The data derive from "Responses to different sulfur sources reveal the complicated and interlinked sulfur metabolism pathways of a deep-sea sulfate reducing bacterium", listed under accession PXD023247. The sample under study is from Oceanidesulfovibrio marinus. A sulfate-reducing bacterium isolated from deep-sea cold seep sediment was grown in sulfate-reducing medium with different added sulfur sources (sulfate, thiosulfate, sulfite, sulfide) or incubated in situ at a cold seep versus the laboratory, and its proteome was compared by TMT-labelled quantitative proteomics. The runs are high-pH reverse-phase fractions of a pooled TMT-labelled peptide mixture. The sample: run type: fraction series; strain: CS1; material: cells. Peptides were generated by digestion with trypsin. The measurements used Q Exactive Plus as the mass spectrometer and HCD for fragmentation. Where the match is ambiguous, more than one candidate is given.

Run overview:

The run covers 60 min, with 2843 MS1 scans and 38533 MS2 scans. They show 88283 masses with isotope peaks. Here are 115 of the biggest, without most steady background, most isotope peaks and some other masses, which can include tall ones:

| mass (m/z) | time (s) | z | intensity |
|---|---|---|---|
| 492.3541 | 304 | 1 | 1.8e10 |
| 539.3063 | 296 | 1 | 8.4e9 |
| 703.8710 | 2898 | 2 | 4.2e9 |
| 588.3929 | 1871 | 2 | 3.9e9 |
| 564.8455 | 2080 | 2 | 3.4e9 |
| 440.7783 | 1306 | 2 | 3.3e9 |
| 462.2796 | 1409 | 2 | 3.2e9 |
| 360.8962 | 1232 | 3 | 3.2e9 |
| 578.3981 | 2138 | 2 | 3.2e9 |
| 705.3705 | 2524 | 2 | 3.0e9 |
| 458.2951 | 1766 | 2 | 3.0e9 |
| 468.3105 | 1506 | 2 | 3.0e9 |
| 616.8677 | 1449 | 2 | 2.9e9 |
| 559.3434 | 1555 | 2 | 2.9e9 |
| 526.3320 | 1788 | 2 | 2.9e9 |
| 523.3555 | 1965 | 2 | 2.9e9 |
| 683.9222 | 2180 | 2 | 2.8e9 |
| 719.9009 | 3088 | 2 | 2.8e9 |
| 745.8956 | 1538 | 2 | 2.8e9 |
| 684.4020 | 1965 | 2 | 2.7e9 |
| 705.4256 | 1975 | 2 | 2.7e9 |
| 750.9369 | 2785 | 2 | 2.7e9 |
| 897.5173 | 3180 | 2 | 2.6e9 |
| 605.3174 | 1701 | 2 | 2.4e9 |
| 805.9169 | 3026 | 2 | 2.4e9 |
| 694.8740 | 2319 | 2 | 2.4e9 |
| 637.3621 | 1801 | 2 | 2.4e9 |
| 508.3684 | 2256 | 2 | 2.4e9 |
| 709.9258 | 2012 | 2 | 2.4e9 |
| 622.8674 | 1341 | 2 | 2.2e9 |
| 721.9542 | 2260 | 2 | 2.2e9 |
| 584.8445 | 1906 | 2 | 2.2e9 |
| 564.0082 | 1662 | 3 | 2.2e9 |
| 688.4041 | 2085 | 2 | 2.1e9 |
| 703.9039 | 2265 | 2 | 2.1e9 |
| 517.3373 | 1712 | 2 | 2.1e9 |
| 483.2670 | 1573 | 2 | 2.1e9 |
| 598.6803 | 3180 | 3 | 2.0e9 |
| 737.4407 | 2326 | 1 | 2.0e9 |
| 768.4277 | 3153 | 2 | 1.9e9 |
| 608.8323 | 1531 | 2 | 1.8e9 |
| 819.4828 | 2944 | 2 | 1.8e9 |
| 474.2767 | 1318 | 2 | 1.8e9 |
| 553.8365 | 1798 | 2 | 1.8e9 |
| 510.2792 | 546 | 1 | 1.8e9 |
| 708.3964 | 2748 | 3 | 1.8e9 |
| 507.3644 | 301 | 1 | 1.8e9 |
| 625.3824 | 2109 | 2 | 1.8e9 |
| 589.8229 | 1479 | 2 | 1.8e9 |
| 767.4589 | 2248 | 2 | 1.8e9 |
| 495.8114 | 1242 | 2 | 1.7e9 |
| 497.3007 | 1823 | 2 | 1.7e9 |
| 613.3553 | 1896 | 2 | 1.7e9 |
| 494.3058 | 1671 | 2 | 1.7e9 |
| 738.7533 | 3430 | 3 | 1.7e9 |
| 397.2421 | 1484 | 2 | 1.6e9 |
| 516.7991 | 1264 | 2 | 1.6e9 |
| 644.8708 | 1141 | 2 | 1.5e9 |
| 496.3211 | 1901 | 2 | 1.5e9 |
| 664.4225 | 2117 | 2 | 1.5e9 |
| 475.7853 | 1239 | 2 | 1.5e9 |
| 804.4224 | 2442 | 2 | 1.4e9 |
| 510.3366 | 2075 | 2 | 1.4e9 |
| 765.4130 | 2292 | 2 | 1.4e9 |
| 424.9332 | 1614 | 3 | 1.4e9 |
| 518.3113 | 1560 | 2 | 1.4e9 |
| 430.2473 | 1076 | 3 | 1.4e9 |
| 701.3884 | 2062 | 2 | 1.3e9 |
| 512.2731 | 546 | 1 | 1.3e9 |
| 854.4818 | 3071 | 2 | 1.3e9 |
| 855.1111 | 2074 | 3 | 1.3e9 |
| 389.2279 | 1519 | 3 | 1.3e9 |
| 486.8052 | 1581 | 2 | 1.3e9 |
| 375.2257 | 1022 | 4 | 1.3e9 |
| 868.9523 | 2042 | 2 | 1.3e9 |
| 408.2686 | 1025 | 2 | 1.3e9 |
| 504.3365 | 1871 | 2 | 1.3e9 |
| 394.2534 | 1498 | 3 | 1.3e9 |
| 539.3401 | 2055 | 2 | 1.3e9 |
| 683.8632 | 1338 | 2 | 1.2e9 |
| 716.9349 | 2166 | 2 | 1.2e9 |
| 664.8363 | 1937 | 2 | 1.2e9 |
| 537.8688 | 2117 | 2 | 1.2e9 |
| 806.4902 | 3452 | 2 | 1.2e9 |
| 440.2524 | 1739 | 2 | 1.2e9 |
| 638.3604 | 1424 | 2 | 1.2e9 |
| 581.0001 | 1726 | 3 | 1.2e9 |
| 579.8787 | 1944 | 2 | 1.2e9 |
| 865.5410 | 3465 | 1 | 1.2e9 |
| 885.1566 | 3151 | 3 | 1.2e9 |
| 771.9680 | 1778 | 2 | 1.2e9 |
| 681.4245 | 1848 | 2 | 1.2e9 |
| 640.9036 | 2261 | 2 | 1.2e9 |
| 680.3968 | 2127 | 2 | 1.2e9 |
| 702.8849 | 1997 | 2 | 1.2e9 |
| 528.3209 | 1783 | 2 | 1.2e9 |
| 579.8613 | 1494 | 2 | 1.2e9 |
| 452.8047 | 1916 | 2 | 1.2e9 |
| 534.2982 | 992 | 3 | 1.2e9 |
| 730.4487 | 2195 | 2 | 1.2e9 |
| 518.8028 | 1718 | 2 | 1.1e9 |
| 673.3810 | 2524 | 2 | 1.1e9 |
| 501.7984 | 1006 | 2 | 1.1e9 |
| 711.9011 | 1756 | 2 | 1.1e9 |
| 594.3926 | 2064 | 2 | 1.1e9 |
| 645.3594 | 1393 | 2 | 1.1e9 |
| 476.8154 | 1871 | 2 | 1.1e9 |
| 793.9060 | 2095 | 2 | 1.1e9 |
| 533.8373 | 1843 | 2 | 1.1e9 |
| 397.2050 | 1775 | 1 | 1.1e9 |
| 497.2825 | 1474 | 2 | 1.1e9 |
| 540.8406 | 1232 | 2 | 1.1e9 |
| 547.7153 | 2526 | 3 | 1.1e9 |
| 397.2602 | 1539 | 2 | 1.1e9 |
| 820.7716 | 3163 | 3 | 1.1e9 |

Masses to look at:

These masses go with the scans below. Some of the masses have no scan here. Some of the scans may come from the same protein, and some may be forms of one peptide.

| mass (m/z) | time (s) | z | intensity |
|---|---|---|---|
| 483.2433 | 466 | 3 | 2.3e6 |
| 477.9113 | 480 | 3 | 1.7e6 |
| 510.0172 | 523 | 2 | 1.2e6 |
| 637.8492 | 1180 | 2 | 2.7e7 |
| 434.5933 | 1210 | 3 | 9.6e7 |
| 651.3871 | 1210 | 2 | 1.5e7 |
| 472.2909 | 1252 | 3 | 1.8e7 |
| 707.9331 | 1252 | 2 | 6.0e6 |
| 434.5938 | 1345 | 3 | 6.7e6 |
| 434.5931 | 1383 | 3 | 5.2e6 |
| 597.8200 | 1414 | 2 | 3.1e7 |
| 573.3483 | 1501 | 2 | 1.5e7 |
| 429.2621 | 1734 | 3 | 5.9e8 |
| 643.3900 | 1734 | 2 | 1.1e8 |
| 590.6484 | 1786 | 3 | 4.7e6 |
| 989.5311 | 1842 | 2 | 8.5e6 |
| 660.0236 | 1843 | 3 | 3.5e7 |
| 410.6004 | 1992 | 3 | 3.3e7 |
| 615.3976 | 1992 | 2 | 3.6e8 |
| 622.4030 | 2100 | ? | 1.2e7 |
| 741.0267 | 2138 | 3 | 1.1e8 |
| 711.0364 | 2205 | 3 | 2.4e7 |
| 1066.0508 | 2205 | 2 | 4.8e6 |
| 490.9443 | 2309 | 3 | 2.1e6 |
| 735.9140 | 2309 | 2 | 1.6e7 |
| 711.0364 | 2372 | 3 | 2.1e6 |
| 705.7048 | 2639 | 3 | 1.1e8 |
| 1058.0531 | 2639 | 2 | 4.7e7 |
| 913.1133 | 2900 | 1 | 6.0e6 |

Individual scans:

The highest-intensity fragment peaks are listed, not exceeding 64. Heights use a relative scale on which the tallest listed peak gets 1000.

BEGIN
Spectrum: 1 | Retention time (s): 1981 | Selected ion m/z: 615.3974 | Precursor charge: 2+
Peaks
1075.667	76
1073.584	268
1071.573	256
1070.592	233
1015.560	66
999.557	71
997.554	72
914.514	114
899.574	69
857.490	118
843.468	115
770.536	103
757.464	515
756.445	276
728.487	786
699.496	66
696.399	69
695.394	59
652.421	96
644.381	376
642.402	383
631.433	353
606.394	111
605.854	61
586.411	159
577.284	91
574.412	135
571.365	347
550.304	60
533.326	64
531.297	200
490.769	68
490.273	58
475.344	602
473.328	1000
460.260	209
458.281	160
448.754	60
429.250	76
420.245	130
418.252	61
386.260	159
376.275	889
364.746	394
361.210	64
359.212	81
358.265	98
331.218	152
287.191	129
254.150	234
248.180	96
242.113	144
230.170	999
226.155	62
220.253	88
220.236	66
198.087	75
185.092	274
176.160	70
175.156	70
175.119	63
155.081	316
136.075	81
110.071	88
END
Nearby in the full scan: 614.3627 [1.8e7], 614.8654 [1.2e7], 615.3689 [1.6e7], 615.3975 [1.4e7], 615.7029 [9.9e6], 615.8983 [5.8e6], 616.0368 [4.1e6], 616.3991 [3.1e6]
Ranking:
1. (tmt)-TEALLPK(tmt), firm, 99%
Source protein: Transcription termination/antitermination protein NusA (nusA, A0A6P1ZGN3)
Peak identities:
m/z 376.275: y1
m/z 473.328: y2
m/z 586.411: y3
m/z 699.496: y4
m/z 770.536: y5
m/z 899.574: y6
m/z 331.218: b1
m/z 460.260: b2
m/z 531.297: b3
m/z 644.381: b4
m/z 757.464: b5
m/z 358.265: y1-H2O
m/z 606.394: precursor-H2O++
m/z 230.170: cleaved tag
Probable co-eluting peptide: (tmt)-EVLANTGTTPGVVK(tmt), charge 3, m/z 615.37; its peaks: b2 458.281, y2 475.344, b3 571.365, y3 574.412, y4 631.433, b4 642.402, y5 728.487, b5 756.445, b6 857.490, b7 914.514, b8 1015.560

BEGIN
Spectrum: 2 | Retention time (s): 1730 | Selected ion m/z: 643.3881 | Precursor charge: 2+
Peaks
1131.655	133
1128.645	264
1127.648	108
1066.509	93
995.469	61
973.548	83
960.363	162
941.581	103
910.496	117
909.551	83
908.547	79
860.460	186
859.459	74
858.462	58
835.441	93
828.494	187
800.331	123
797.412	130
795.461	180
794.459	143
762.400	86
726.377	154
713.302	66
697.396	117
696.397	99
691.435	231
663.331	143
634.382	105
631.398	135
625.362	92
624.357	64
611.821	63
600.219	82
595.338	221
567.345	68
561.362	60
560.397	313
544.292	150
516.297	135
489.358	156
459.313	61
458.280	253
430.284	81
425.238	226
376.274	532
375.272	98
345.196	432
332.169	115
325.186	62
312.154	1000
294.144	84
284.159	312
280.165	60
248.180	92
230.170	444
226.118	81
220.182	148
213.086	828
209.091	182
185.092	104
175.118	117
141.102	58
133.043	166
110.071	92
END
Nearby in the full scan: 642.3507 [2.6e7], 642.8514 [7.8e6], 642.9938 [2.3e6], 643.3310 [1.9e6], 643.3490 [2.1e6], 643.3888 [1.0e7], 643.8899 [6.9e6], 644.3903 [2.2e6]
Ranking:
1. (tmt)-DLHMAIK(tmt), firm, 99%
Source protein: Catalase (E8L03_01040, A0ABX6NAH3)
Peak identities:
m/z 376.274: y1
m/z 489.358: y2
m/z 560.397: y3
m/z 691.435: y4
m/z 828.494: y5
m/z 941.581: y6
m/z 345.196: b1
m/z 458.280: b2
m/z 595.338: b3
m/z 726.377: b4
m/z 797.412: b5
m/z 910.496: b6
m/z 430.284: a2
m/z 567.345: a3
m/z 634.382: precursor-H2O++
m/z 110.071: H immonium
m/z 230.170: cleaved tag

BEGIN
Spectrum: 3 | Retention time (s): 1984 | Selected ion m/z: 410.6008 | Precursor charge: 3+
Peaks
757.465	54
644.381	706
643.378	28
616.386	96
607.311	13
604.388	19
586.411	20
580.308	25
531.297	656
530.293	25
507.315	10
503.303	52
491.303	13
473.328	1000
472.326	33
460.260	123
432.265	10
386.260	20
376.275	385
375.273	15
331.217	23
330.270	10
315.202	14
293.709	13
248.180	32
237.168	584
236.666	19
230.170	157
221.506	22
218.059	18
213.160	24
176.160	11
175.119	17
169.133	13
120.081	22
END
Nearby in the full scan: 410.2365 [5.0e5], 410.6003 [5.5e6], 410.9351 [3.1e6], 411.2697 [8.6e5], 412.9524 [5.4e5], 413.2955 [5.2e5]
The same neutral mass as scan 1, at another charge and at about the same time. Recurring here: scan 1's b1, b2, b3, b4, b5, y1, y2 and y3.
Ranking:
1. (tmt)-TEALLPK(tmt), firm, 98%
Source protein: Transcription termination/antitermination protein NusA (nusA, A0A6P1ZGN3)
Peak identities:
m/z 376.275: y1
m/z 473.328: y2
m/z 237.168: y2++
m/z 586.411: y3
m/z 293.709: y3++
m/z 331.217: b1
m/z 460.260: b2
m/z 531.297: b3
m/z 644.381: b4
m/z 757.465: b5
m/z 432.265: a2
m/z 503.303: a3
m/z 616.386: a4
m/z 230.170: cleaved tag

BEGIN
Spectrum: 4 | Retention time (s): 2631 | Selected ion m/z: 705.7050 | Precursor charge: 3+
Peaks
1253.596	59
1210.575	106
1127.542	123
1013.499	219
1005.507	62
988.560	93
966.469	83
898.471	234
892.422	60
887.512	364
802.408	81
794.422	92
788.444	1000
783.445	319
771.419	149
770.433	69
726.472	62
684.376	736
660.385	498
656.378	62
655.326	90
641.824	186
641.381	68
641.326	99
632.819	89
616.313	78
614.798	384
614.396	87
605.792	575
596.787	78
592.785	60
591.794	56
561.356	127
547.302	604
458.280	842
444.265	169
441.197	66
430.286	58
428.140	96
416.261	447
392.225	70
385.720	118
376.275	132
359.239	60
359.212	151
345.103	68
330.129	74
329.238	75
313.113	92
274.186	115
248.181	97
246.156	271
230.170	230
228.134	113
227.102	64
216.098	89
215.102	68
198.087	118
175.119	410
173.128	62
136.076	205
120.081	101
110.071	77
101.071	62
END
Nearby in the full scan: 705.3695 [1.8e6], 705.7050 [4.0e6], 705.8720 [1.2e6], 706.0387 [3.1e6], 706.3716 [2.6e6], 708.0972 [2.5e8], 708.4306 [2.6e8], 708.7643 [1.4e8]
Ranking:
1. (tmt)-EVPEVDDNTVQIMGIAR, firm, 99%
Source protein: Transcription termination/antitermination protein NusA (nusA, A0A6P1ZGN3)
Peak identities:
m/z 175.119: y1
m/z 246.156: y2
m/z 359.239: y3
m/z 416.261: y4
m/z 547.302: y5
m/z 660.385: y6
m/z 788.444: y7
m/z 887.512: y8
m/z 988.560: y9
m/z 359.212: b1
m/z 458.280: b2
m/z 684.376: b4
m/z 783.445: b5
m/z 898.471: b6
m/z 1013.499: b7
m/z 1127.542: b8
m/z 771.419: y7-NH3
m/z 1210.575: b9-H2O
m/z 430.286: a2
m/z 656.378: a4
m/z 198.087: int NT-H2O
m/z 215.102: int VD
m/z 216.098: int NT
m/z 227.102: int PE
m/z 228.134: int VQ
m/z 330.129: int VDD
m/z 345.103: int DDN
m/z 441.197: int PEVD
m/z 101.071: Q immonium
m/z 230.170: cleaved tag
Probable co-eluting peptide: (tmt)-VDGDEFLVMR, charge 2, m/z 705.37; its peaks: b2 444.265, b4 616.313, y6 794.422, b6 892.422, y8 966.469, b7 1005.507

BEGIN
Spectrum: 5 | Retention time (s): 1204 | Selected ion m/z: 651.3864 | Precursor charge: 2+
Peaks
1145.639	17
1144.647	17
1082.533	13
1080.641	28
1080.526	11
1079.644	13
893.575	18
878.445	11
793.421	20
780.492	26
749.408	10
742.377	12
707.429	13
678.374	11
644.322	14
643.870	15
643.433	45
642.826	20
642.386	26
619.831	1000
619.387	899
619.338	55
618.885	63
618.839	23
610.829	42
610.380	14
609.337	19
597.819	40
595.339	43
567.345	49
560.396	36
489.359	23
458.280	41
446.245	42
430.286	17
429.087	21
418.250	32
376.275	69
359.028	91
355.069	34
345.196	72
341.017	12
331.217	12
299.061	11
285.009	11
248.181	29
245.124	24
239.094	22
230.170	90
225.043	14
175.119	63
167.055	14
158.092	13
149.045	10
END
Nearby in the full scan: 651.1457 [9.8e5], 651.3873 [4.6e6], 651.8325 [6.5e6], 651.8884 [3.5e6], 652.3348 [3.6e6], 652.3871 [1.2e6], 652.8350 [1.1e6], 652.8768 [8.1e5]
Relative to scan 2, this peptide measures about 16.00 Da heavier. The peaks in common include scan 2's b1, b2, b3, y1, y2 and y3. Moved by the same mass: that scan's b4 to 742.377, y4 to 707.429.
Ranking:
1. (tmt)-DLHM(ox)AIK(tmt), good, 90%
Source protein: Catalase (E8L03_01040, A0ABX6NAH3)
Peak identities:
m/z 376.275: y1
m/z 489.359: y2
m/z 560.396: y3
m/z 707.429: y4
m/z 345.196: b1
m/z 458.280: b2
m/z 595.339: b3
m/z 742.377: b4
m/z 643.433: y4-CH4SO
m/z 780.492: y5-CH4SO
m/z 893.575: y6-CH4SO
m/z 678.374: b4-CH4SO
m/z 749.408: b5-CH4SO
m/z 430.286: a2
m/z 567.345: a3
m/z 619.387: precursor-CH4SO++
m/z 642.386: precursor-H2O++
m/z 230.170: cleaved tag

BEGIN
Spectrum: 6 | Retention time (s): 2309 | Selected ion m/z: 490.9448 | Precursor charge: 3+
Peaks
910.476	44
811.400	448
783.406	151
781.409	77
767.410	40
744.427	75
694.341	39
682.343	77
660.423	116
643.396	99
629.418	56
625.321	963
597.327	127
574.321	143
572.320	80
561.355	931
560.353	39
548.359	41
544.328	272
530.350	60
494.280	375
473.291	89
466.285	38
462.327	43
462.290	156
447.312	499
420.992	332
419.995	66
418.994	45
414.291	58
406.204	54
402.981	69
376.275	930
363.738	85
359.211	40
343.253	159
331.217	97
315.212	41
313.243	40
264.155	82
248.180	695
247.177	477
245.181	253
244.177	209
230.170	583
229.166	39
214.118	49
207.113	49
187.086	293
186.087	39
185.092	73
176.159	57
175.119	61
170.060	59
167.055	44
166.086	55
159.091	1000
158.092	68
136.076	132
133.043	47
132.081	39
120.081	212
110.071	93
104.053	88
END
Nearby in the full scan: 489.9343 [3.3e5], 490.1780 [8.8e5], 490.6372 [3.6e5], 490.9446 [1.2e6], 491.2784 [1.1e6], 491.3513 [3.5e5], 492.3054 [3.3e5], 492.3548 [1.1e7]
Ranking:
1. (tmt)-TYMWVNAK(tmt), firm, 99%
Source protein: Catalase (E8L03_01040, A0ABX6NAH3)
Peak identities:
m/z 376.275: y1
m/z 447.312: y2
m/z 561.355: y3
m/z 660.423: y4
m/z 331.217: b1
m/z 494.280: b2
m/z 625.321: b3
m/z 811.400: b4
m/z 910.476: b5
m/z 544.328: y3-NH3
m/z 643.396: y4-NH3
m/z 466.285: a2
m/z 597.327: a3
m/z 783.406: a4
m/z 158.092: int NA-CO
m/z 186.087: int NA
m/z 214.118: int VN
m/z 104.053: M immonium
m/z 136.076: Y immonium
m/z 159.091: W immonium
m/z 230.170: cleaved tag

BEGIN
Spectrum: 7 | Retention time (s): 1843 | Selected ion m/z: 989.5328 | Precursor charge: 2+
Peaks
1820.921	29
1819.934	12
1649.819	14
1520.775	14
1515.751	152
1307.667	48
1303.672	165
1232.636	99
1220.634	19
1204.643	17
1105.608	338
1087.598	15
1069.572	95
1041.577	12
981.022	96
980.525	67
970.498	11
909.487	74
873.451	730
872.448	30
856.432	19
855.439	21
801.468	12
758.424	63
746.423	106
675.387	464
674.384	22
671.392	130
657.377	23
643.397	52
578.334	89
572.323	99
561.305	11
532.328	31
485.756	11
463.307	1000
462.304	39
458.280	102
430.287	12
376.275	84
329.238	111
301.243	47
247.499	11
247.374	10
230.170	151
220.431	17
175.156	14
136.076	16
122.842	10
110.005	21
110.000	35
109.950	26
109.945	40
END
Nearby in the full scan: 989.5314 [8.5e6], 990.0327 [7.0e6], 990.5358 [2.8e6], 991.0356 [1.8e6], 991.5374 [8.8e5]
Ranking:
1. (tmt)-VENVSDPVYAPN(deam)SK(tmt), firm, 99%
Source protein: Catalase (E8L03_01040, A0ABX6NAH3)
Peak identities:
m/z 376.275: y1
m/z 463.307: y2
m/z 578.334: y3
m/z 675.387: y4
m/z 746.423: y5
m/z 909.487: y6
m/z 1105.608: y8
m/z 1220.634: y9
m/z 1307.667: y10
m/z 1520.775: y12
m/z 1649.819: y13
m/z 329.238: b1
m/z 458.280: b2
m/z 572.323: b3
m/z 671.392: b4
m/z 758.424: b5
m/z 873.451: b6
m/z 970.498: b7
m/z 1069.572: b8
m/z 1232.636: b9
m/z 1303.672: b10
m/z 1515.751: b12
m/z 561.305: y3-NH3
m/z 657.377: y4-H2O
m/z 1087.598: y8-H2O
m/z 855.439: b6-H2O
m/z 856.432: b6-NH3
m/z 301.243: a1
m/z 430.287: a2
m/z 643.397: a4
m/z 1041.577: a8
m/z 1204.643: a9
m/z 980.525: precursor-H2O++
m/z 981.022: precursor-NH3++
m/z 136.076: Y immonium
m/z 230.170: cleaved tag

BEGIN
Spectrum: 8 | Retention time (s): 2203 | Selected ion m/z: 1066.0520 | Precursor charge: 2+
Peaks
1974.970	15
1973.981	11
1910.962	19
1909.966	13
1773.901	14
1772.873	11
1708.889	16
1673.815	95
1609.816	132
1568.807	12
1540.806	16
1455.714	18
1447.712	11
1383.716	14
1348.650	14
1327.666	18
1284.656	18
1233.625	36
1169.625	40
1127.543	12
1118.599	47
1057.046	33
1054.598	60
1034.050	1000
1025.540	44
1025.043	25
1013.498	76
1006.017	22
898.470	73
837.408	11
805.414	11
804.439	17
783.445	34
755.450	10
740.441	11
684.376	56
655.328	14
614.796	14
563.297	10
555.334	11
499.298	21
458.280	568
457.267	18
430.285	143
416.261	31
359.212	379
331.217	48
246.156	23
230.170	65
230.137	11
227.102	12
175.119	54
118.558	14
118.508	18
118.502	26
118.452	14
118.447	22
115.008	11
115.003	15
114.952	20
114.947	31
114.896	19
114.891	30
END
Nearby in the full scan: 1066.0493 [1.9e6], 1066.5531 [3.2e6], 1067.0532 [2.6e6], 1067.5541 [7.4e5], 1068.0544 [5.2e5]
Compared with scan 4, the neutral mass is about 16.00 Da heavier. Recurring here: that scan's b4, b5, b6, b7, b8, y1, y2 and y4. Shifted by that mass: scan 4's y5 to 563.297, y7 to 804.439.
Ranking:
1. (tmt)-EVPEVDDNTVQIM(ox)GIAR, firm, 99%
Source protein: Transcription termination/antitermination protein NusA (nusA, A0A6P1ZGN3)
Peak identities:
m/z 175.119: y1
m/z 246.156: y2
m/z 416.261: y4
m/z 563.297: y5
m/z 804.439: y7
m/z 1118.599: y10
m/z 1233.625: y11
m/z 1348.650: y12
m/z 1447.712: y13
m/z 1673.815: y15
m/z 837.408: y15++
m/z 359.212: b1
m/z 458.280: b2
m/z 555.334: b3
m/z 684.376: b4
m/z 783.445: b5
m/z 898.470: b6
m/z 1013.498: b7
m/z 1127.543: b8
m/z 1327.666: b10
m/z 1455.714: b11
m/z 1568.807: b12
m/z 499.298: y5-CH4SO
m/z 740.441: y7-CH4SO
m/z 1054.598: y10-CH4SO
m/z 1169.625: y11-CH4SO
m/z 1284.656: y12-CH4SO
m/z 1383.716: y13-CH4SO
m/z 1609.816: y15-CH4SO
m/z 805.414: y15-CH4SO++
m/z 1708.889: y16-CH4SO
m/z 331.217: a1
m/z 430.285: a2
m/z 755.450: a5
m/z 1540.806: a12
m/z 1034.050: precursor-CH4SO++
m/z 1057.046: precursor-H2O++
m/z 227.102: int PE
m/z 230.170: cleaved tag

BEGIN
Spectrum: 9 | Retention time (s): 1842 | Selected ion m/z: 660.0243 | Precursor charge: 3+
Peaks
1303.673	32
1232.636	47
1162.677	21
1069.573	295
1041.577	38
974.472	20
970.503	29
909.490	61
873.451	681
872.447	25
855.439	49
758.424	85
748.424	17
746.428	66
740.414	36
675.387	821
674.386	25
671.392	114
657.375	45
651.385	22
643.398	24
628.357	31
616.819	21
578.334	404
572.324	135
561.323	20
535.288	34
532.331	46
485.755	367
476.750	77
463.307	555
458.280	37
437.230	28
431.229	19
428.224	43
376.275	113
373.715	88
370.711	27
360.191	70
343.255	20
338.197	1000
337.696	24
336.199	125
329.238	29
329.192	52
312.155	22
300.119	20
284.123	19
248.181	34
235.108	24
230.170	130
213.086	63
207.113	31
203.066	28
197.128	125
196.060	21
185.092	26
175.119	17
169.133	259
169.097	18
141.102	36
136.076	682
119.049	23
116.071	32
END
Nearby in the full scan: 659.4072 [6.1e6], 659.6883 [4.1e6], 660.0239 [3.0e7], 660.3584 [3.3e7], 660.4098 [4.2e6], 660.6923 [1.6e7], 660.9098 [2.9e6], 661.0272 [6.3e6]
Same neutral mass as scan 7, in a different charge state and at about the same time. Shared peaks include that scan's b9, b10, y1, y2, y3, y4, y5 and y6.
Ranking:
1. (tmt)-VENVSDPVYAPN(deam)SK(tmt), firm, 99%
Source protein: Catalase (E8L03_01040, A0ABX6NAH3)
Peak identities:
m/z 376.275: y1
m/z 463.307: y2
m/z 578.334: y3
m/z 675.387: y4
m/z 338.197: y4++
m/z 746.428: y5
m/z 373.715: y5++
m/z 909.490: y6
m/z 329.238: b1
m/z 458.280: b2
m/z 572.324: b3
m/z 671.392: b4
m/z 758.424: b5
m/z 873.451: b6
m/z 970.503: b7
m/z 1069.573: b8
m/z 1232.636: b9
m/z 1303.673: b10
m/z 657.375: y4-H2O
m/z 329.192: y4-H2O++
m/z 740.414: b5-H2O
m/z 855.439: b6-H2O
m/z 643.398: a4
m/z 1041.577: a8
m/z 141.102: int AP-CO
m/z 169.097: int AP
m/z 169.133: int PV-CO
m/z 185.092: int DP-CO
m/z 197.128: int PV
m/z 203.066: int SD
m/z 207.113: int YA-CO
m/z 213.086: int DP
m/z 235.108: int YA
m/z 284.123: int APN(deam)
m/z 300.119: int SDP
m/z 312.155: int DPV
m/z 360.191: int PVY
m/z 431.229: int PVYA
m/z 136.076: Y immonium
m/z 230.170: cleaved tag

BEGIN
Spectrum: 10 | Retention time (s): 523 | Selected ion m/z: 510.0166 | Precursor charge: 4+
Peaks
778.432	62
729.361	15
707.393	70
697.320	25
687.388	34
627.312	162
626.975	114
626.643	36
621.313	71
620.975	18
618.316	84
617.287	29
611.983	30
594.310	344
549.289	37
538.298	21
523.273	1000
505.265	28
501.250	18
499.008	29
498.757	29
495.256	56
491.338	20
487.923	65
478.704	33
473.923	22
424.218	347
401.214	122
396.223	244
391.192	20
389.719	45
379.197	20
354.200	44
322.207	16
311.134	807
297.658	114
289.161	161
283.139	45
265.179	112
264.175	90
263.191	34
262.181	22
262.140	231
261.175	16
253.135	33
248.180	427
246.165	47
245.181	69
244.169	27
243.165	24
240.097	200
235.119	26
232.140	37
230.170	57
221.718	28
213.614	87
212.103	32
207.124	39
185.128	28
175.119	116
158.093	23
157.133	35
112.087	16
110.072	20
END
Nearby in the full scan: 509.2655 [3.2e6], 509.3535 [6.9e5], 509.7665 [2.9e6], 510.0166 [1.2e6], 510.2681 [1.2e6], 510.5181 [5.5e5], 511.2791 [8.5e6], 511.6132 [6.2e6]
Ranking: none found

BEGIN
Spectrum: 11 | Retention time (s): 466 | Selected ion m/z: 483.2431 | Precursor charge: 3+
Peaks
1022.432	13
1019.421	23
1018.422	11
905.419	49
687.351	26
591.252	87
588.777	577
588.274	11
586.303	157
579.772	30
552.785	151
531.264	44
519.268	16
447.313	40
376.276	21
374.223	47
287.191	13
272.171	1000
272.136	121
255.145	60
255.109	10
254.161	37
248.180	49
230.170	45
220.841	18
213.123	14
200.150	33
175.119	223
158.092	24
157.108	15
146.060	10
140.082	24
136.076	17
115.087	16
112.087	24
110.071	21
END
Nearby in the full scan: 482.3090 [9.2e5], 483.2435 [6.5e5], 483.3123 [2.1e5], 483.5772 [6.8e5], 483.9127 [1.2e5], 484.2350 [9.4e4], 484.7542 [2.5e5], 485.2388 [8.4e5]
Ranking:
1. (tmt)-GSPDTW(diox)RDPR, good, 90%
Source protein: Catalase (E8L03_01040, A0ABX6NAH3)
Peak identities:
m/z 175.119: y1
m/z 272.171: y2
m/z 287.191: b1
m/z 374.223: b2
m/z 586.303: b4
m/z 687.351: b5
m/z 905.419: b6
m/z 531.264: b7++
m/z 588.777: b8++
m/z 157.108: y1-H2O
m/z 158.092: y1-NH3
m/z 254.161: y2-H2O
m/z 255.145: y2-NH3
m/z 579.772: b8-H2O++
m/z 272.136: int RD
m/z 591.252: int DTW(diox)R
m/z 112.087: R-NH3 immonium
m/z 230.170: cleaved tag

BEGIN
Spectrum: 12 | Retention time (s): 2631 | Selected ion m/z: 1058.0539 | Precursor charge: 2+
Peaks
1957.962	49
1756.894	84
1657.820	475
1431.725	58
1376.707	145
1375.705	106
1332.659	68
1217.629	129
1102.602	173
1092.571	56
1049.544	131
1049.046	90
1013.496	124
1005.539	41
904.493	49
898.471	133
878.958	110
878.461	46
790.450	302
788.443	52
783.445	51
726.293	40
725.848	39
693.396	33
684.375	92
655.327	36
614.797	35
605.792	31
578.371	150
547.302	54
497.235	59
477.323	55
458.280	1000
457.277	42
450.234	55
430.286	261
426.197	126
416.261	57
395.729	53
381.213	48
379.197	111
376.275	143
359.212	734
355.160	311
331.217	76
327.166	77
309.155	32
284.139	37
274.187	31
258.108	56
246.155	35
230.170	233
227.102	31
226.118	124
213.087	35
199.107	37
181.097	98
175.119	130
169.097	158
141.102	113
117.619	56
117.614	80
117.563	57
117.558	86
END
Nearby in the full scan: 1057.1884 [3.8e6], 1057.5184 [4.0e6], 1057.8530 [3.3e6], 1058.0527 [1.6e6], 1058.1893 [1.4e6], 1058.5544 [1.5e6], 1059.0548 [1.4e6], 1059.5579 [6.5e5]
The same neutral mass as scan 4, at another charge and at about the same time. The peaks in common include scan 4's b5, b6, b7, y1, y2, y4, y5 and y7.
Ranking:
1. (tmt)-EVPEVDDNTVQIMGIAR, firm, 99%
Source protein: Transcription termination/antitermination protein NusA (nusA, A0A6P1ZGN3)
Peak identities:
m/z 175.119: y1
m/z 246.155: y2
m/z 416.261: y4
m/z 547.302: y5
m/z 788.443: y7
m/z 1102.602: y10
m/z 1217.629: y11
m/z 1332.659: y12
m/z 1431.725: y13
m/z 1657.820: y15
m/z 359.212: b1
m/z 458.280: b2
m/z 684.375: b4
m/z 783.445: b5
m/z 898.471: b6
m/z 1013.496: b7
m/z 331.217: a1
m/z 430.286: a2
m/z 1049.046: precursor-H2O++
m/z 1049.544: precursor-NH3++
m/z 199.107: int PE-CO
m/z 227.102: int PE
m/z 230.170: cleaved tag

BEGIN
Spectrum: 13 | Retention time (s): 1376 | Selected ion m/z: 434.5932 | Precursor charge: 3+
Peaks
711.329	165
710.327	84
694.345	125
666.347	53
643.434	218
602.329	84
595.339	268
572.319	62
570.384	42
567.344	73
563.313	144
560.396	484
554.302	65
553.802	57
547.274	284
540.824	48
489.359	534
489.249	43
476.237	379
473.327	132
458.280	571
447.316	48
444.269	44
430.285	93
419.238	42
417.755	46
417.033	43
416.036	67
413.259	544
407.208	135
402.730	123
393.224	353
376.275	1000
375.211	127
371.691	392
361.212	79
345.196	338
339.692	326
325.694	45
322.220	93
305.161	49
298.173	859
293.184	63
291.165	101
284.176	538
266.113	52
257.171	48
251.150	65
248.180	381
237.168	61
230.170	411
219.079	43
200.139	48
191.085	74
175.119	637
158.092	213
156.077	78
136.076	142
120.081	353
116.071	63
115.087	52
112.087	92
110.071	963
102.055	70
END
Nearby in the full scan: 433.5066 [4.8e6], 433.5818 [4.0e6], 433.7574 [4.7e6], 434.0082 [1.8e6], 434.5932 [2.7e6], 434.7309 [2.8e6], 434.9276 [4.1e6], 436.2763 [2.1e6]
Same neutral mass as scan 5, at another charge, but 3 min later. Recurring here: scan 5's b1, b2, b3, y1, y2 and y3.
Ranking:
1. (tmt)-DLHM(ox)AIK(tmt), firm, 99%
Source protein: Catalase (E8L03_01040, A0ABX6NAH3)
Peak identities:
m/z 376.275: y1
m/z 489.359: y2
m/z 560.396: y3
m/z 345.196: b1
m/z 458.280: b2
m/z 595.339: b3
m/z 298.173: b3++
m/z 371.691: b4++
m/z 407.208: b5++
m/z 643.434: y4-CH4SO
m/z 430.285: a2
m/z 567.344: a3
m/z 413.259: precursor-CH4SO+++
m/z 191.085: int M(ox)A-CO
m/z 219.079: int M(ox)A
m/z 251.150: int LH
m/z 110.071: H immonium
m/z 230.170: cleaved tag

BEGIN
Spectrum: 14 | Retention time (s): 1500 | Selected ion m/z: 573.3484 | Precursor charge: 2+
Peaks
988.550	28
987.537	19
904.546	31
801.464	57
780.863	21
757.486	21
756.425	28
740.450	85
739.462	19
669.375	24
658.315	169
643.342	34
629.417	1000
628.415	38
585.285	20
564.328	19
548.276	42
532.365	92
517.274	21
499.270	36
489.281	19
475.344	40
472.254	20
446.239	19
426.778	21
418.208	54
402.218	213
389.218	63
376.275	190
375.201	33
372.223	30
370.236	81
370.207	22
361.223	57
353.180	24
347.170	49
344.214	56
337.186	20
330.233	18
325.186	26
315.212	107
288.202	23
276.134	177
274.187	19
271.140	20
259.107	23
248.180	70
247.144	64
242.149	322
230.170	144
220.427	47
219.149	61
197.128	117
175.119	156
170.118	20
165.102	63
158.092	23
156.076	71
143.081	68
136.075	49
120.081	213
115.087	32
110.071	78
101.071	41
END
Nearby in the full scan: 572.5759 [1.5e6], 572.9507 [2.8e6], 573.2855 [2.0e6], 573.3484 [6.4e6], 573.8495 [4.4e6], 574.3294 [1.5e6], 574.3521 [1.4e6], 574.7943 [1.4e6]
Ranking:
1. AAVFQPGVK(tmt), firm, 99%
Source protein: Catalase (E8L03_01040, A0ABX6NAH3)
Peak identities:
m/z 376.275: y1
m/z 475.344: y2
m/z 532.365: y3
m/z 629.417: y4
m/z 315.212: y4++
m/z 904.546: y6
m/z 143.081: b2
m/z 242.149: b3
m/z 389.218: b4
m/z 517.274: b5
m/z 740.450: y5-NH3
m/z 499.270: b5-H2O
m/z 115.087: a2
m/z 361.223: a4
m/z 489.281: a5
m/z 219.149: int VF-CO
m/z 247.144: int VF
m/z 276.134: int FQ
m/z 375.201: int VFQ
m/z 446.239: int AVFQ
m/z 472.254: int VFQP
m/z 101.071: Q immonium
m/z 120.081: F immonium
m/z 230.170: cleaved tag

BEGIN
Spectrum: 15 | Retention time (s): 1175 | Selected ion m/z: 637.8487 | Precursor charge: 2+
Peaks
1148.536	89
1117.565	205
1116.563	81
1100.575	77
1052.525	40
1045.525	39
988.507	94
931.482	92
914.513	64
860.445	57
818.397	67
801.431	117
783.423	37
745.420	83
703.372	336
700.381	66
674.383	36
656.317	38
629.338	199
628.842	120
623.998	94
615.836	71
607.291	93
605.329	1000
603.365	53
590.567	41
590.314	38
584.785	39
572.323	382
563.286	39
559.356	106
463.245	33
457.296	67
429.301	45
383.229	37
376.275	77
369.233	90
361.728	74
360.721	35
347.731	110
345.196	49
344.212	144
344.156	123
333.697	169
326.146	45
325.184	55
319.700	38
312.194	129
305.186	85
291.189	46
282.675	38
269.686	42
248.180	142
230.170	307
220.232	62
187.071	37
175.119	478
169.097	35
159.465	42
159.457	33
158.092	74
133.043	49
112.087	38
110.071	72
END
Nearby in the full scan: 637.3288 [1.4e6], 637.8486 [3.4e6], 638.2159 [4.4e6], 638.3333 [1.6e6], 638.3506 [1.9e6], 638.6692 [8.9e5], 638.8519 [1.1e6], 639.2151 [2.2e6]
Ranking:
1. (tmt)-NIDQTIGER, firm, 99%
Source protein: Catalase (E8L03_01040, A0ABX6NAH3)
Peak identities:
m/z 175.119: y1
m/z 703.372: y6
m/z 818.397: y7
m/z 931.482: y8
m/z 344.212: b1
m/z 457.296: b2
m/z 572.323: b3
m/z 700.381: b4
m/z 801.431: b5
m/z 914.513: b6
m/z 1100.575: b8
m/z 158.092: y1-NH3
m/z 344.156: y3-NH3
m/z 783.423: b5-H2O
m/z 429.301: a2
m/z 628.842: precursor-H2O++
m/z 629.338: precursor-NH3++
m/z 112.087: R-NH3 immonium
m/z 230.170: cleaved tag

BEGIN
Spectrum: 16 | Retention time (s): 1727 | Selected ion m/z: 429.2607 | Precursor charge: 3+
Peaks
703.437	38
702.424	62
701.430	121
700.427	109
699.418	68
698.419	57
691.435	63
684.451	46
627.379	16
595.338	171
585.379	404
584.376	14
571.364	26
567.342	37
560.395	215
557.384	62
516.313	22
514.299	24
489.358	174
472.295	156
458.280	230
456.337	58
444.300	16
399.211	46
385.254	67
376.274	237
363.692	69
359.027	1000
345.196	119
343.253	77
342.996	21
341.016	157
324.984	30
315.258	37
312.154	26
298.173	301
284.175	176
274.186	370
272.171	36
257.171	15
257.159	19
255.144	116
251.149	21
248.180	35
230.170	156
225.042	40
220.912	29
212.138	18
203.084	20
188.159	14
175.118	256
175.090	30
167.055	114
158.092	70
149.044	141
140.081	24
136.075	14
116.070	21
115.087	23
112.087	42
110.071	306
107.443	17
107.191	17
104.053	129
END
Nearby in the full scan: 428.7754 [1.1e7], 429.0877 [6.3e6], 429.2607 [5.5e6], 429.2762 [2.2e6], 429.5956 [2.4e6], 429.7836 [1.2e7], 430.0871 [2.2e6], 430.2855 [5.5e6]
Same neutral mass as scan 2, in a different charge state and at about the same time. Shared peaks include scan 2's b1, b2, b3, y1, y2, y3 and y4.
Ranking:
1. (tmt)-DLHMAIK(tmt), firm, 99%
Source protein: Catalase (E8L03_01040, A0ABX6NAH3)
Peak identities:
m/z 376.274: y1
m/z 489.358: y2
m/z 560.395: y3
m/z 691.435: y4
m/z 345.196: b1
m/z 458.280: b2
m/z 595.338: b3
m/z 298.173: b3++
m/z 363.692: b4++
m/z 399.211: b5++
m/z 567.342: a3
m/z 104.053: M immonium
m/z 110.071: H immonium
m/z 230.170: cleaved tag

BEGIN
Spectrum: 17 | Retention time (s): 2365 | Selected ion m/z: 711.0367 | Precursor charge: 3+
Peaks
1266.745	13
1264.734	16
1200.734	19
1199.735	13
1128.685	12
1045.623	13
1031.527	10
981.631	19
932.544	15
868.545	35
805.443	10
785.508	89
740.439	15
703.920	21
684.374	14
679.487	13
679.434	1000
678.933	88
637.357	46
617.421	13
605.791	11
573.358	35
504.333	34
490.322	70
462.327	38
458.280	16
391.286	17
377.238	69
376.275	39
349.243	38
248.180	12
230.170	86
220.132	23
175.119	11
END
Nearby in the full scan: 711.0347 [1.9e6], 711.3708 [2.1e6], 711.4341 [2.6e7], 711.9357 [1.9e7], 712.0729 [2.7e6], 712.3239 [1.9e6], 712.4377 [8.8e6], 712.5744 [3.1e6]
The same neutral mass as scan 8, in a different charge state, but 3 min later. Shared peaks include that scan's b2, b4 and y1.
Ranking:
1. (tmt)-EVPEVDDNTVQIM(ox)GIAR, tentative, 60%
2. none of these, tentative, 40%
Source protein: Transcription termination/antitermination protein NusA (nusA, A0A6P1ZGN3), if the peptide is right
Peak identities:
m/z 175.119: y1
m/z 458.280: b2
m/z 684.374: b4
m/z 740.439: y7-CH4SO
m/z 230.170: cleaved tag
Probable co-eluting peptide: (tmt)-FIM(ox)PAIQK(tmt), charge 2, m/z 711.43; its peaks: y1 376.275, b2 490.322, y2 504.333, y3 617.421, b3 637.357, y5 785.508, b5 805.443, y6 932.544, y7 1045.623

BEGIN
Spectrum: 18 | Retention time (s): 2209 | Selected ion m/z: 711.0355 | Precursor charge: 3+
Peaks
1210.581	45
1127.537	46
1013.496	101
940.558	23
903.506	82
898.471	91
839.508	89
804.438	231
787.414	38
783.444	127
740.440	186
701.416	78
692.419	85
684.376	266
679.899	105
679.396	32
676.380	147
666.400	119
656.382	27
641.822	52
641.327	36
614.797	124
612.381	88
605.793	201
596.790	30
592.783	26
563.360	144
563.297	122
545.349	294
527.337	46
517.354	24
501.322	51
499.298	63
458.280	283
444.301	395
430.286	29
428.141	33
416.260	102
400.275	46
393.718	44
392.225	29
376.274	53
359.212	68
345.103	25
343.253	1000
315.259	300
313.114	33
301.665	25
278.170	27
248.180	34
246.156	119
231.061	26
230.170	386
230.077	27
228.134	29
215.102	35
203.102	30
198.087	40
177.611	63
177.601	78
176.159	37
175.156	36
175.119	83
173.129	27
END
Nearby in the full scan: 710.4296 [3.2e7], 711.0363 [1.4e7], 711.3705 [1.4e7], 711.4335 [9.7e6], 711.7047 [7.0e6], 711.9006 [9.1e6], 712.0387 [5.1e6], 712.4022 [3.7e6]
The same neutral mass as scan 8, at another charge and at about the same time. The peaks in common include scan 8's b6, b7, b8, y1, y2, y4, y5 and y7.
Ranking:
1. (tmt)-EVPEVDDNTVQIM(ox)GIAR, firm, 99%
Source protein: Transcription termination/antitermination protein NusA (nusA, A0A6P1ZGN3)
Peak identities:
m/z 175.119: y1
m/z 246.156: y2
m/z 416.260: y4
m/z 563.297: y5
m/z 676.380: y6
m/z 804.438: y7
m/z 903.506: y8
m/z 359.212: b1
m/z 458.280: b2
m/z 684.376: b4
m/z 783.444: b5
m/z 898.471: b6
m/z 1013.496: b7
m/z 1127.537: b8
m/z 499.298: y5-CH4SO
m/z 612.381: y6-CH4SO
m/z 740.440: y7-CH4SO
m/z 787.414: y7-NH3
m/z 839.508: y8-CH4SO
m/z 940.558: y9-CH4SO
m/z 1210.581: b9-H2O
m/z 430.286: a2
m/z 527.337: a3
m/z 656.382: a4
m/z 345.103: int DDN
m/z 230.170: cleaved tag

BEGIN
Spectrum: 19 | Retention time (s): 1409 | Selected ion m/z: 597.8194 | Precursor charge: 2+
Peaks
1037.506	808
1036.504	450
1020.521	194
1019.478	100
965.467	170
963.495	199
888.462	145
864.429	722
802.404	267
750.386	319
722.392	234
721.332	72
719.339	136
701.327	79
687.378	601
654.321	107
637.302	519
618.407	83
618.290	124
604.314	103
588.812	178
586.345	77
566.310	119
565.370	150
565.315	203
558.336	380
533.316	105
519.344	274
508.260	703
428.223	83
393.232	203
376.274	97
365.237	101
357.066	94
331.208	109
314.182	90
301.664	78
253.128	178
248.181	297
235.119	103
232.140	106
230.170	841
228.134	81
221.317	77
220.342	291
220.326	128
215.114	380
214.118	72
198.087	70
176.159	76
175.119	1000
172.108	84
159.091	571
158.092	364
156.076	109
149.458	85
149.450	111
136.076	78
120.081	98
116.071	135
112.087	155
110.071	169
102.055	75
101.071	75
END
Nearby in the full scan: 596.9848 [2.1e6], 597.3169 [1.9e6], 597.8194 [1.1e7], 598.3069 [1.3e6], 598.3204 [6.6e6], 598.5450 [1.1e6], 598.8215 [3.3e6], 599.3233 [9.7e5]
Ranking:
1. (tmt)-YN(deam)ELNVGR, firm, 99%
Source protein: Transcription termination/antitermination protein NusA (nusA, A0A6P1ZGN3)
Peak identities:
m/z 175.119: y1
m/z 232.140: y2
m/z 331.208: y3
m/z 558.336: y5
m/z 687.378: y6
m/z 802.404: y7
m/z 393.232: b1
m/z 508.260: b2
m/z 637.302: b3
m/z 750.386: b4
m/z 864.429: b5
m/z 963.495: b6
m/z 1020.521: b7
m/z 158.092: y1-NH3
m/z 215.114: y2-NH3
m/z 314.182: y3-NH3
m/z 428.223: y4-NH3
m/z 365.237: a1
m/z 722.392: a4
m/z 588.812: precursor-H2O++
m/z 214.118: int NV
m/z 228.134: int LN
m/z 102.055: E immonium
m/z 112.087: R-NH3 immonium
m/z 136.076: Y immonium
m/z 230.170: cleaved tag

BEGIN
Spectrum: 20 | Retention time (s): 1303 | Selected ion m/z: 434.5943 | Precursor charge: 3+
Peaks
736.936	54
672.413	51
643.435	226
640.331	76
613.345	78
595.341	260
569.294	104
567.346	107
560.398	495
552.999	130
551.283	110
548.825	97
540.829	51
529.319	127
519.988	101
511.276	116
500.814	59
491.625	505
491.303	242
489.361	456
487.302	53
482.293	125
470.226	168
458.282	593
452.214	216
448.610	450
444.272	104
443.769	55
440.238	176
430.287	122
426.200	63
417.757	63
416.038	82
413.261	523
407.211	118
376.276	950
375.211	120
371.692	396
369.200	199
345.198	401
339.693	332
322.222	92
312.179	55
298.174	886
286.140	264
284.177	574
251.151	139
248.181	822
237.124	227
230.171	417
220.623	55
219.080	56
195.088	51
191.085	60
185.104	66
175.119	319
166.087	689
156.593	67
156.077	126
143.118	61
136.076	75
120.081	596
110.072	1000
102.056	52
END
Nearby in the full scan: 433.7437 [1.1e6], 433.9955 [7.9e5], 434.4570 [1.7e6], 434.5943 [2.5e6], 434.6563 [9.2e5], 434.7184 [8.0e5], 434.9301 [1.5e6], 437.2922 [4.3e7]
The same neutral mass as scan 5, at another charge, but 2 min later. Recurring here: that scan's b1, b2, b3, y1, y2 and y3.
Ranking:
1. (tmt)-DLHM(ox)AIK(tmt), firm, 99%
Source protein: Catalase (E8L03_01040, A0ABX6NAH3)
Peak identities:
m/z 376.276: y1
m/z 489.361: y2
m/z 560.398: y3
m/z 345.198: b1
m/z 458.282: b2
m/z 595.341: b3
m/z 298.174: b3++
m/z 371.692: b4++
m/z 407.211: b5++
m/z 643.435: y4-CH4SO
m/z 430.287: a2
m/z 567.346: a3
m/z 413.261: precursor-CH4SO+++
m/z 110.072: H immonium
m/z 230.171: cleaved tag

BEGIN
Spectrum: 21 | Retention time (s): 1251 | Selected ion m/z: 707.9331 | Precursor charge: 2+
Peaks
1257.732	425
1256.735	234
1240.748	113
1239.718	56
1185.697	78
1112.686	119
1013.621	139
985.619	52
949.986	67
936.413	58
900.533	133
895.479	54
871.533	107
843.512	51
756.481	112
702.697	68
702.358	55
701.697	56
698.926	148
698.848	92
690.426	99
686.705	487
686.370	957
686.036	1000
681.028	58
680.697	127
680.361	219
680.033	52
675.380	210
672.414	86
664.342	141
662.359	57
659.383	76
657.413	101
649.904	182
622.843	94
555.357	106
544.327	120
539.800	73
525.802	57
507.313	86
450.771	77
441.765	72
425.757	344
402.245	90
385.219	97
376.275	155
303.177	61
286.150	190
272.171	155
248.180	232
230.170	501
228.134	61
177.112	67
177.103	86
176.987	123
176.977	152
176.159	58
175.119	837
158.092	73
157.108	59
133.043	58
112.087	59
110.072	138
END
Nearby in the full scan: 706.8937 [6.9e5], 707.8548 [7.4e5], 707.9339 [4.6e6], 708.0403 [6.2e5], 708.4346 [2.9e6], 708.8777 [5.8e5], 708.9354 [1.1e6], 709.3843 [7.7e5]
Ranking:
1. (tmt)-KGEIVSGIVQR, good, 90%
Source protein: Transcription termination/antitermination protein NusA (nusA, A0A6P1ZGN3)
Peak identities:
m/z 175.119: y1
m/z 303.177: y2
m/z 402.245: y3
m/z 659.383: y6
m/z 871.533: y8
m/z 544.327: b3
m/z 657.413: b4
m/z 756.481: b5
m/z 843.512: b6
m/z 900.533: b7
m/z 450.771: b7++
m/z 1013.621: b8
m/z 507.313: b8++
m/z 1112.686: b9
m/z 1240.748: b10
m/z 157.108: y1-H2O
m/z 158.092: y1-NH3
m/z 286.150: y2-NH3
m/z 385.219: y3-NH3
m/z 441.765: b7-H2O++
m/z 985.619: a8
m/z 698.926: precursor-H2O++
m/z 112.087: R-NH3 immonium
m/z 230.170: cleaved tag

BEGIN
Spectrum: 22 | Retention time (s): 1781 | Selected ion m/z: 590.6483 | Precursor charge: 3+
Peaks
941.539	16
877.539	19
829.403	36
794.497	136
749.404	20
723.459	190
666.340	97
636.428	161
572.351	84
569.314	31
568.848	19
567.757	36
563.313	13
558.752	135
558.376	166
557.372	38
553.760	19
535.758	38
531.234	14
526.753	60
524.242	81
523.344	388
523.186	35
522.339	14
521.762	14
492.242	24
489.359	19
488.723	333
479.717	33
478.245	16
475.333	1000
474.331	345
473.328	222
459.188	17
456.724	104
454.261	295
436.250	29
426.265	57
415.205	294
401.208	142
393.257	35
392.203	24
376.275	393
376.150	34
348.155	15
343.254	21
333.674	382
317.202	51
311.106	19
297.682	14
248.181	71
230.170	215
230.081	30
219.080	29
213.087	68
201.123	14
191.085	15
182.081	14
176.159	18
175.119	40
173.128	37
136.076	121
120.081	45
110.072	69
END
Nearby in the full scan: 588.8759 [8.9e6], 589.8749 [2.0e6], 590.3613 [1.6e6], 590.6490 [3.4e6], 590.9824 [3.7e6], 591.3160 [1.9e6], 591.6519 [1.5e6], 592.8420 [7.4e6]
Ranking:
1. (tmt)-SHPDYM(ox)ASLFK(tmt), firm, 99%
Source protein: Transcription termination/antitermination protein NusA (nusA, A0A6P1ZGN3)
Peak identities:
m/z 376.275: y1
m/z 523.344: y2
m/z 636.428: y3
m/z 723.459: y4
m/z 794.497: y5
m/z 941.539: y6
m/z 317.202: b1
m/z 454.261: b2
m/z 666.340: b4
m/z 333.674: b4++
m/z 829.403: b5
m/z 415.205: b5++
m/z 488.723: b6++
m/z 524.242: b7++
m/z 567.757: b8++
m/z 877.539: y6-CH4SO
m/z 436.250: b2-H2O
m/z 479.717: b6-H2O++
m/z 558.752: b8-H2O++
m/z 426.265: a2
m/z 569.314: precursor-CH4SO+++
m/z 173.128: int SL-CO
m/z 191.085: int M(ox)A-CO
m/z 201.123: int SL
m/z 213.087: int PD
m/z 219.080: int M(ox)A
m/z 311.106: int YM(ox)
m/z 376.150: int PDY
m/z 523.186: int PDYM(ox)
m/z 110.072: H immonium
m/z 120.081: F immonium
m/z 136.076: Y immonium
m/z 230.170: cleaved tag

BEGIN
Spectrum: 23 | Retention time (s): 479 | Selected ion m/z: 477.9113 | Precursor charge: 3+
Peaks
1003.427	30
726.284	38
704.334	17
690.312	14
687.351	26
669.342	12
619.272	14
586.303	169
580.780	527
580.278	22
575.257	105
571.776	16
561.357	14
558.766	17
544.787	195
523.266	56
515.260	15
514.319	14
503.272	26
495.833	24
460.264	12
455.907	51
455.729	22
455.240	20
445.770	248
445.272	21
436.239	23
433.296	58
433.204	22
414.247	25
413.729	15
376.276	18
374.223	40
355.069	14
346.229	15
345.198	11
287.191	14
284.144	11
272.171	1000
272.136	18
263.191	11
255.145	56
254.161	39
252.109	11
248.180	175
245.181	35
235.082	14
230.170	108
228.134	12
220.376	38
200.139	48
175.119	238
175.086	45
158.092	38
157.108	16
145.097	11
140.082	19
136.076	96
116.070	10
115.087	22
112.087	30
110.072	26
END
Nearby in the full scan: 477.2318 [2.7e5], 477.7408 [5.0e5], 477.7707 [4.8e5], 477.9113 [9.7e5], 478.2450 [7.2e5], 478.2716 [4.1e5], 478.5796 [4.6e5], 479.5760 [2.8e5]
Compared with scan 11, this peptide measures about 16.00 Da lighter. The peaks in common include that scan's b1, b2, b4, b5, y1 and y2. Moved by the same mass, divided by the ion's charge: that scan's b7++ to 523.266, b8++ to 580.780.
Ranking:
1. (tmt)-GSPDTW(ox)RDPR, fair, 75%
2. none of these, speculative, 25%
Source protein: Catalase (E8L03_01040, A0ABX6NAH3), if the peptide is right
Peak identities:
m/z 175.119: y1
m/z 272.171: y2
m/z 287.191: b1
m/z 374.223: b2
m/z 586.303: b4
m/z 687.351: b5
m/z 523.266: b7++
m/z 580.780: b8++
m/z 157.108: y1-H2O
m/z 158.092: y1-NH3
m/z 254.161: y2-H2O
m/z 255.145: y2-NH3
m/z 669.342: b5-H2O
m/z 571.776: b8-H2O++
m/z 346.229: a2
m/z 272.136: int RD
m/z 575.257: int DTW(ox)R
m/z 112.087: R-NH3 immonium
m/z 230.170: cleaved tag

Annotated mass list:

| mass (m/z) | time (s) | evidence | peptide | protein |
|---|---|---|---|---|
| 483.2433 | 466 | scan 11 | (tmt)-GSPDTW(diox)RDPR | Catalase (A0ABX6NAH3) |
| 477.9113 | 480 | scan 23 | (tmt)-GSPDTW(ox)RDPR (uncertain) | Catalase (A0ABX6NAH3), if the peptide is right |
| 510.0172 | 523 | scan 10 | unknown | - |
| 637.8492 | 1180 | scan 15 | (tmt)-NIDQTIGER | Catalase (A0ABX6NAH3) |
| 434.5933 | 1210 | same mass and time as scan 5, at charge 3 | (tmt)-DLHM(ox)AIK(tmt) | Catalase (A0ABX6NAH3) |
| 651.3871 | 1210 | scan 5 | (tmt)-DLHM(ox)AIK(tmt) | Catalase (A0ABX6NAH3) |
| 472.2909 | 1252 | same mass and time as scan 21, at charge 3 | (tmt)-KGEIVSGIVQR | nusA |
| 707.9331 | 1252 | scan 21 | (tmt)-KGEIVSGIVQR | nusA |
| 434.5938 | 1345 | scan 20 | (tmt)-DLHM(ox)AIK(tmt) | Catalase (A0ABX6NAH3) |
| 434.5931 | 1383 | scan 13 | (tmt)-DLHM(ox)AIK(tmt) | Catalase (A0ABX6NAH3) |
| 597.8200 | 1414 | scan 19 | (tmt)-YN(deam)ELNVGR | nusA |
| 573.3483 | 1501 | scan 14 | AAVFQPGVK(tmt) | Catalase (A0ABX6NAH3) |
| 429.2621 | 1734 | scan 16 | (tmt)-DLHMAIK(tmt) | Catalase (A0ABX6NAH3) |
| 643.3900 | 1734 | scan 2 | (tmt)-DLHMAIK(tmt) | Catalase (A0ABX6NAH3) |
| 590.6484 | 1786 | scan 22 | (tmt)-SHPDYM(ox)ASLFK(tmt) | nusA |
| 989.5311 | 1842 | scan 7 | (tmt)-VENVSDPVYAPN(deam)SK(tmt) | Catalase (A0ABX6NAH3) |
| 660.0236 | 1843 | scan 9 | (tmt)-VENVSDPVYAPN(deam)SK(tmt) | Catalase (A0ABX6NAH3) |
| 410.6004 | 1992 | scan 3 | (tmt)-TEALLPK(tmt) | nusA |
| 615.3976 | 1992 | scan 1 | (tmt)-TEALLPK(tmt) | nusA |
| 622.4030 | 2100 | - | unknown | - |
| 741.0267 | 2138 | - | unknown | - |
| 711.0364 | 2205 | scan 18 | (tmt)-EVPEVDDNTVQIM(ox)GIAR | nusA |
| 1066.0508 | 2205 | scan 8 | (tmt)-EVPEVDDNTVQIM(ox)GIAR | nusA |
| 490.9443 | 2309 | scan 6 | (tmt)-TYMWVNAK(tmt) | Catalase (A0ABX6NAH3) |
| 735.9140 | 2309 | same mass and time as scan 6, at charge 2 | (tmt)-TYMWVNAK(tmt) | Catalase (A0ABX6NAH3) |
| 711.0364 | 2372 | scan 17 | (tmt)-EVPEVDDNTVQIM(ox)GIAR (uncertain) | nusA, if the peptide is right |
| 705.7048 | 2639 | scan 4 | (tmt)-EVPEVDDNTVQIMGIAR | nusA |
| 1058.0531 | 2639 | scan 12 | (tmt)-EVPEVDDNTVQIMGIAR | nusA |
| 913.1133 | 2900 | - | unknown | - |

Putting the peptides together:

- Scans 1, 3, 4, 8, 12, 18, 19, 21 and 22: 5 peptides of Transcription termination/antitermination protein NusA (nusA, A0A6P1ZGN3). These scans cover residues 134-144, 157-163, 199-209, 211-227 and 343-350 of its 459 residues. Scan 17 may belong here too.
- Scans 2, 5, 6, 7, 9, 11, 13, 14, 15, 16 and 20: 6 peptides of Catalase (E8L03_01040, A0ABX6NAH3). These scans cover residues 78-86, 101-110, 199-206, 244-250, 373-386 and 467-475 of its 483 residues. Scan 23 may belong here too.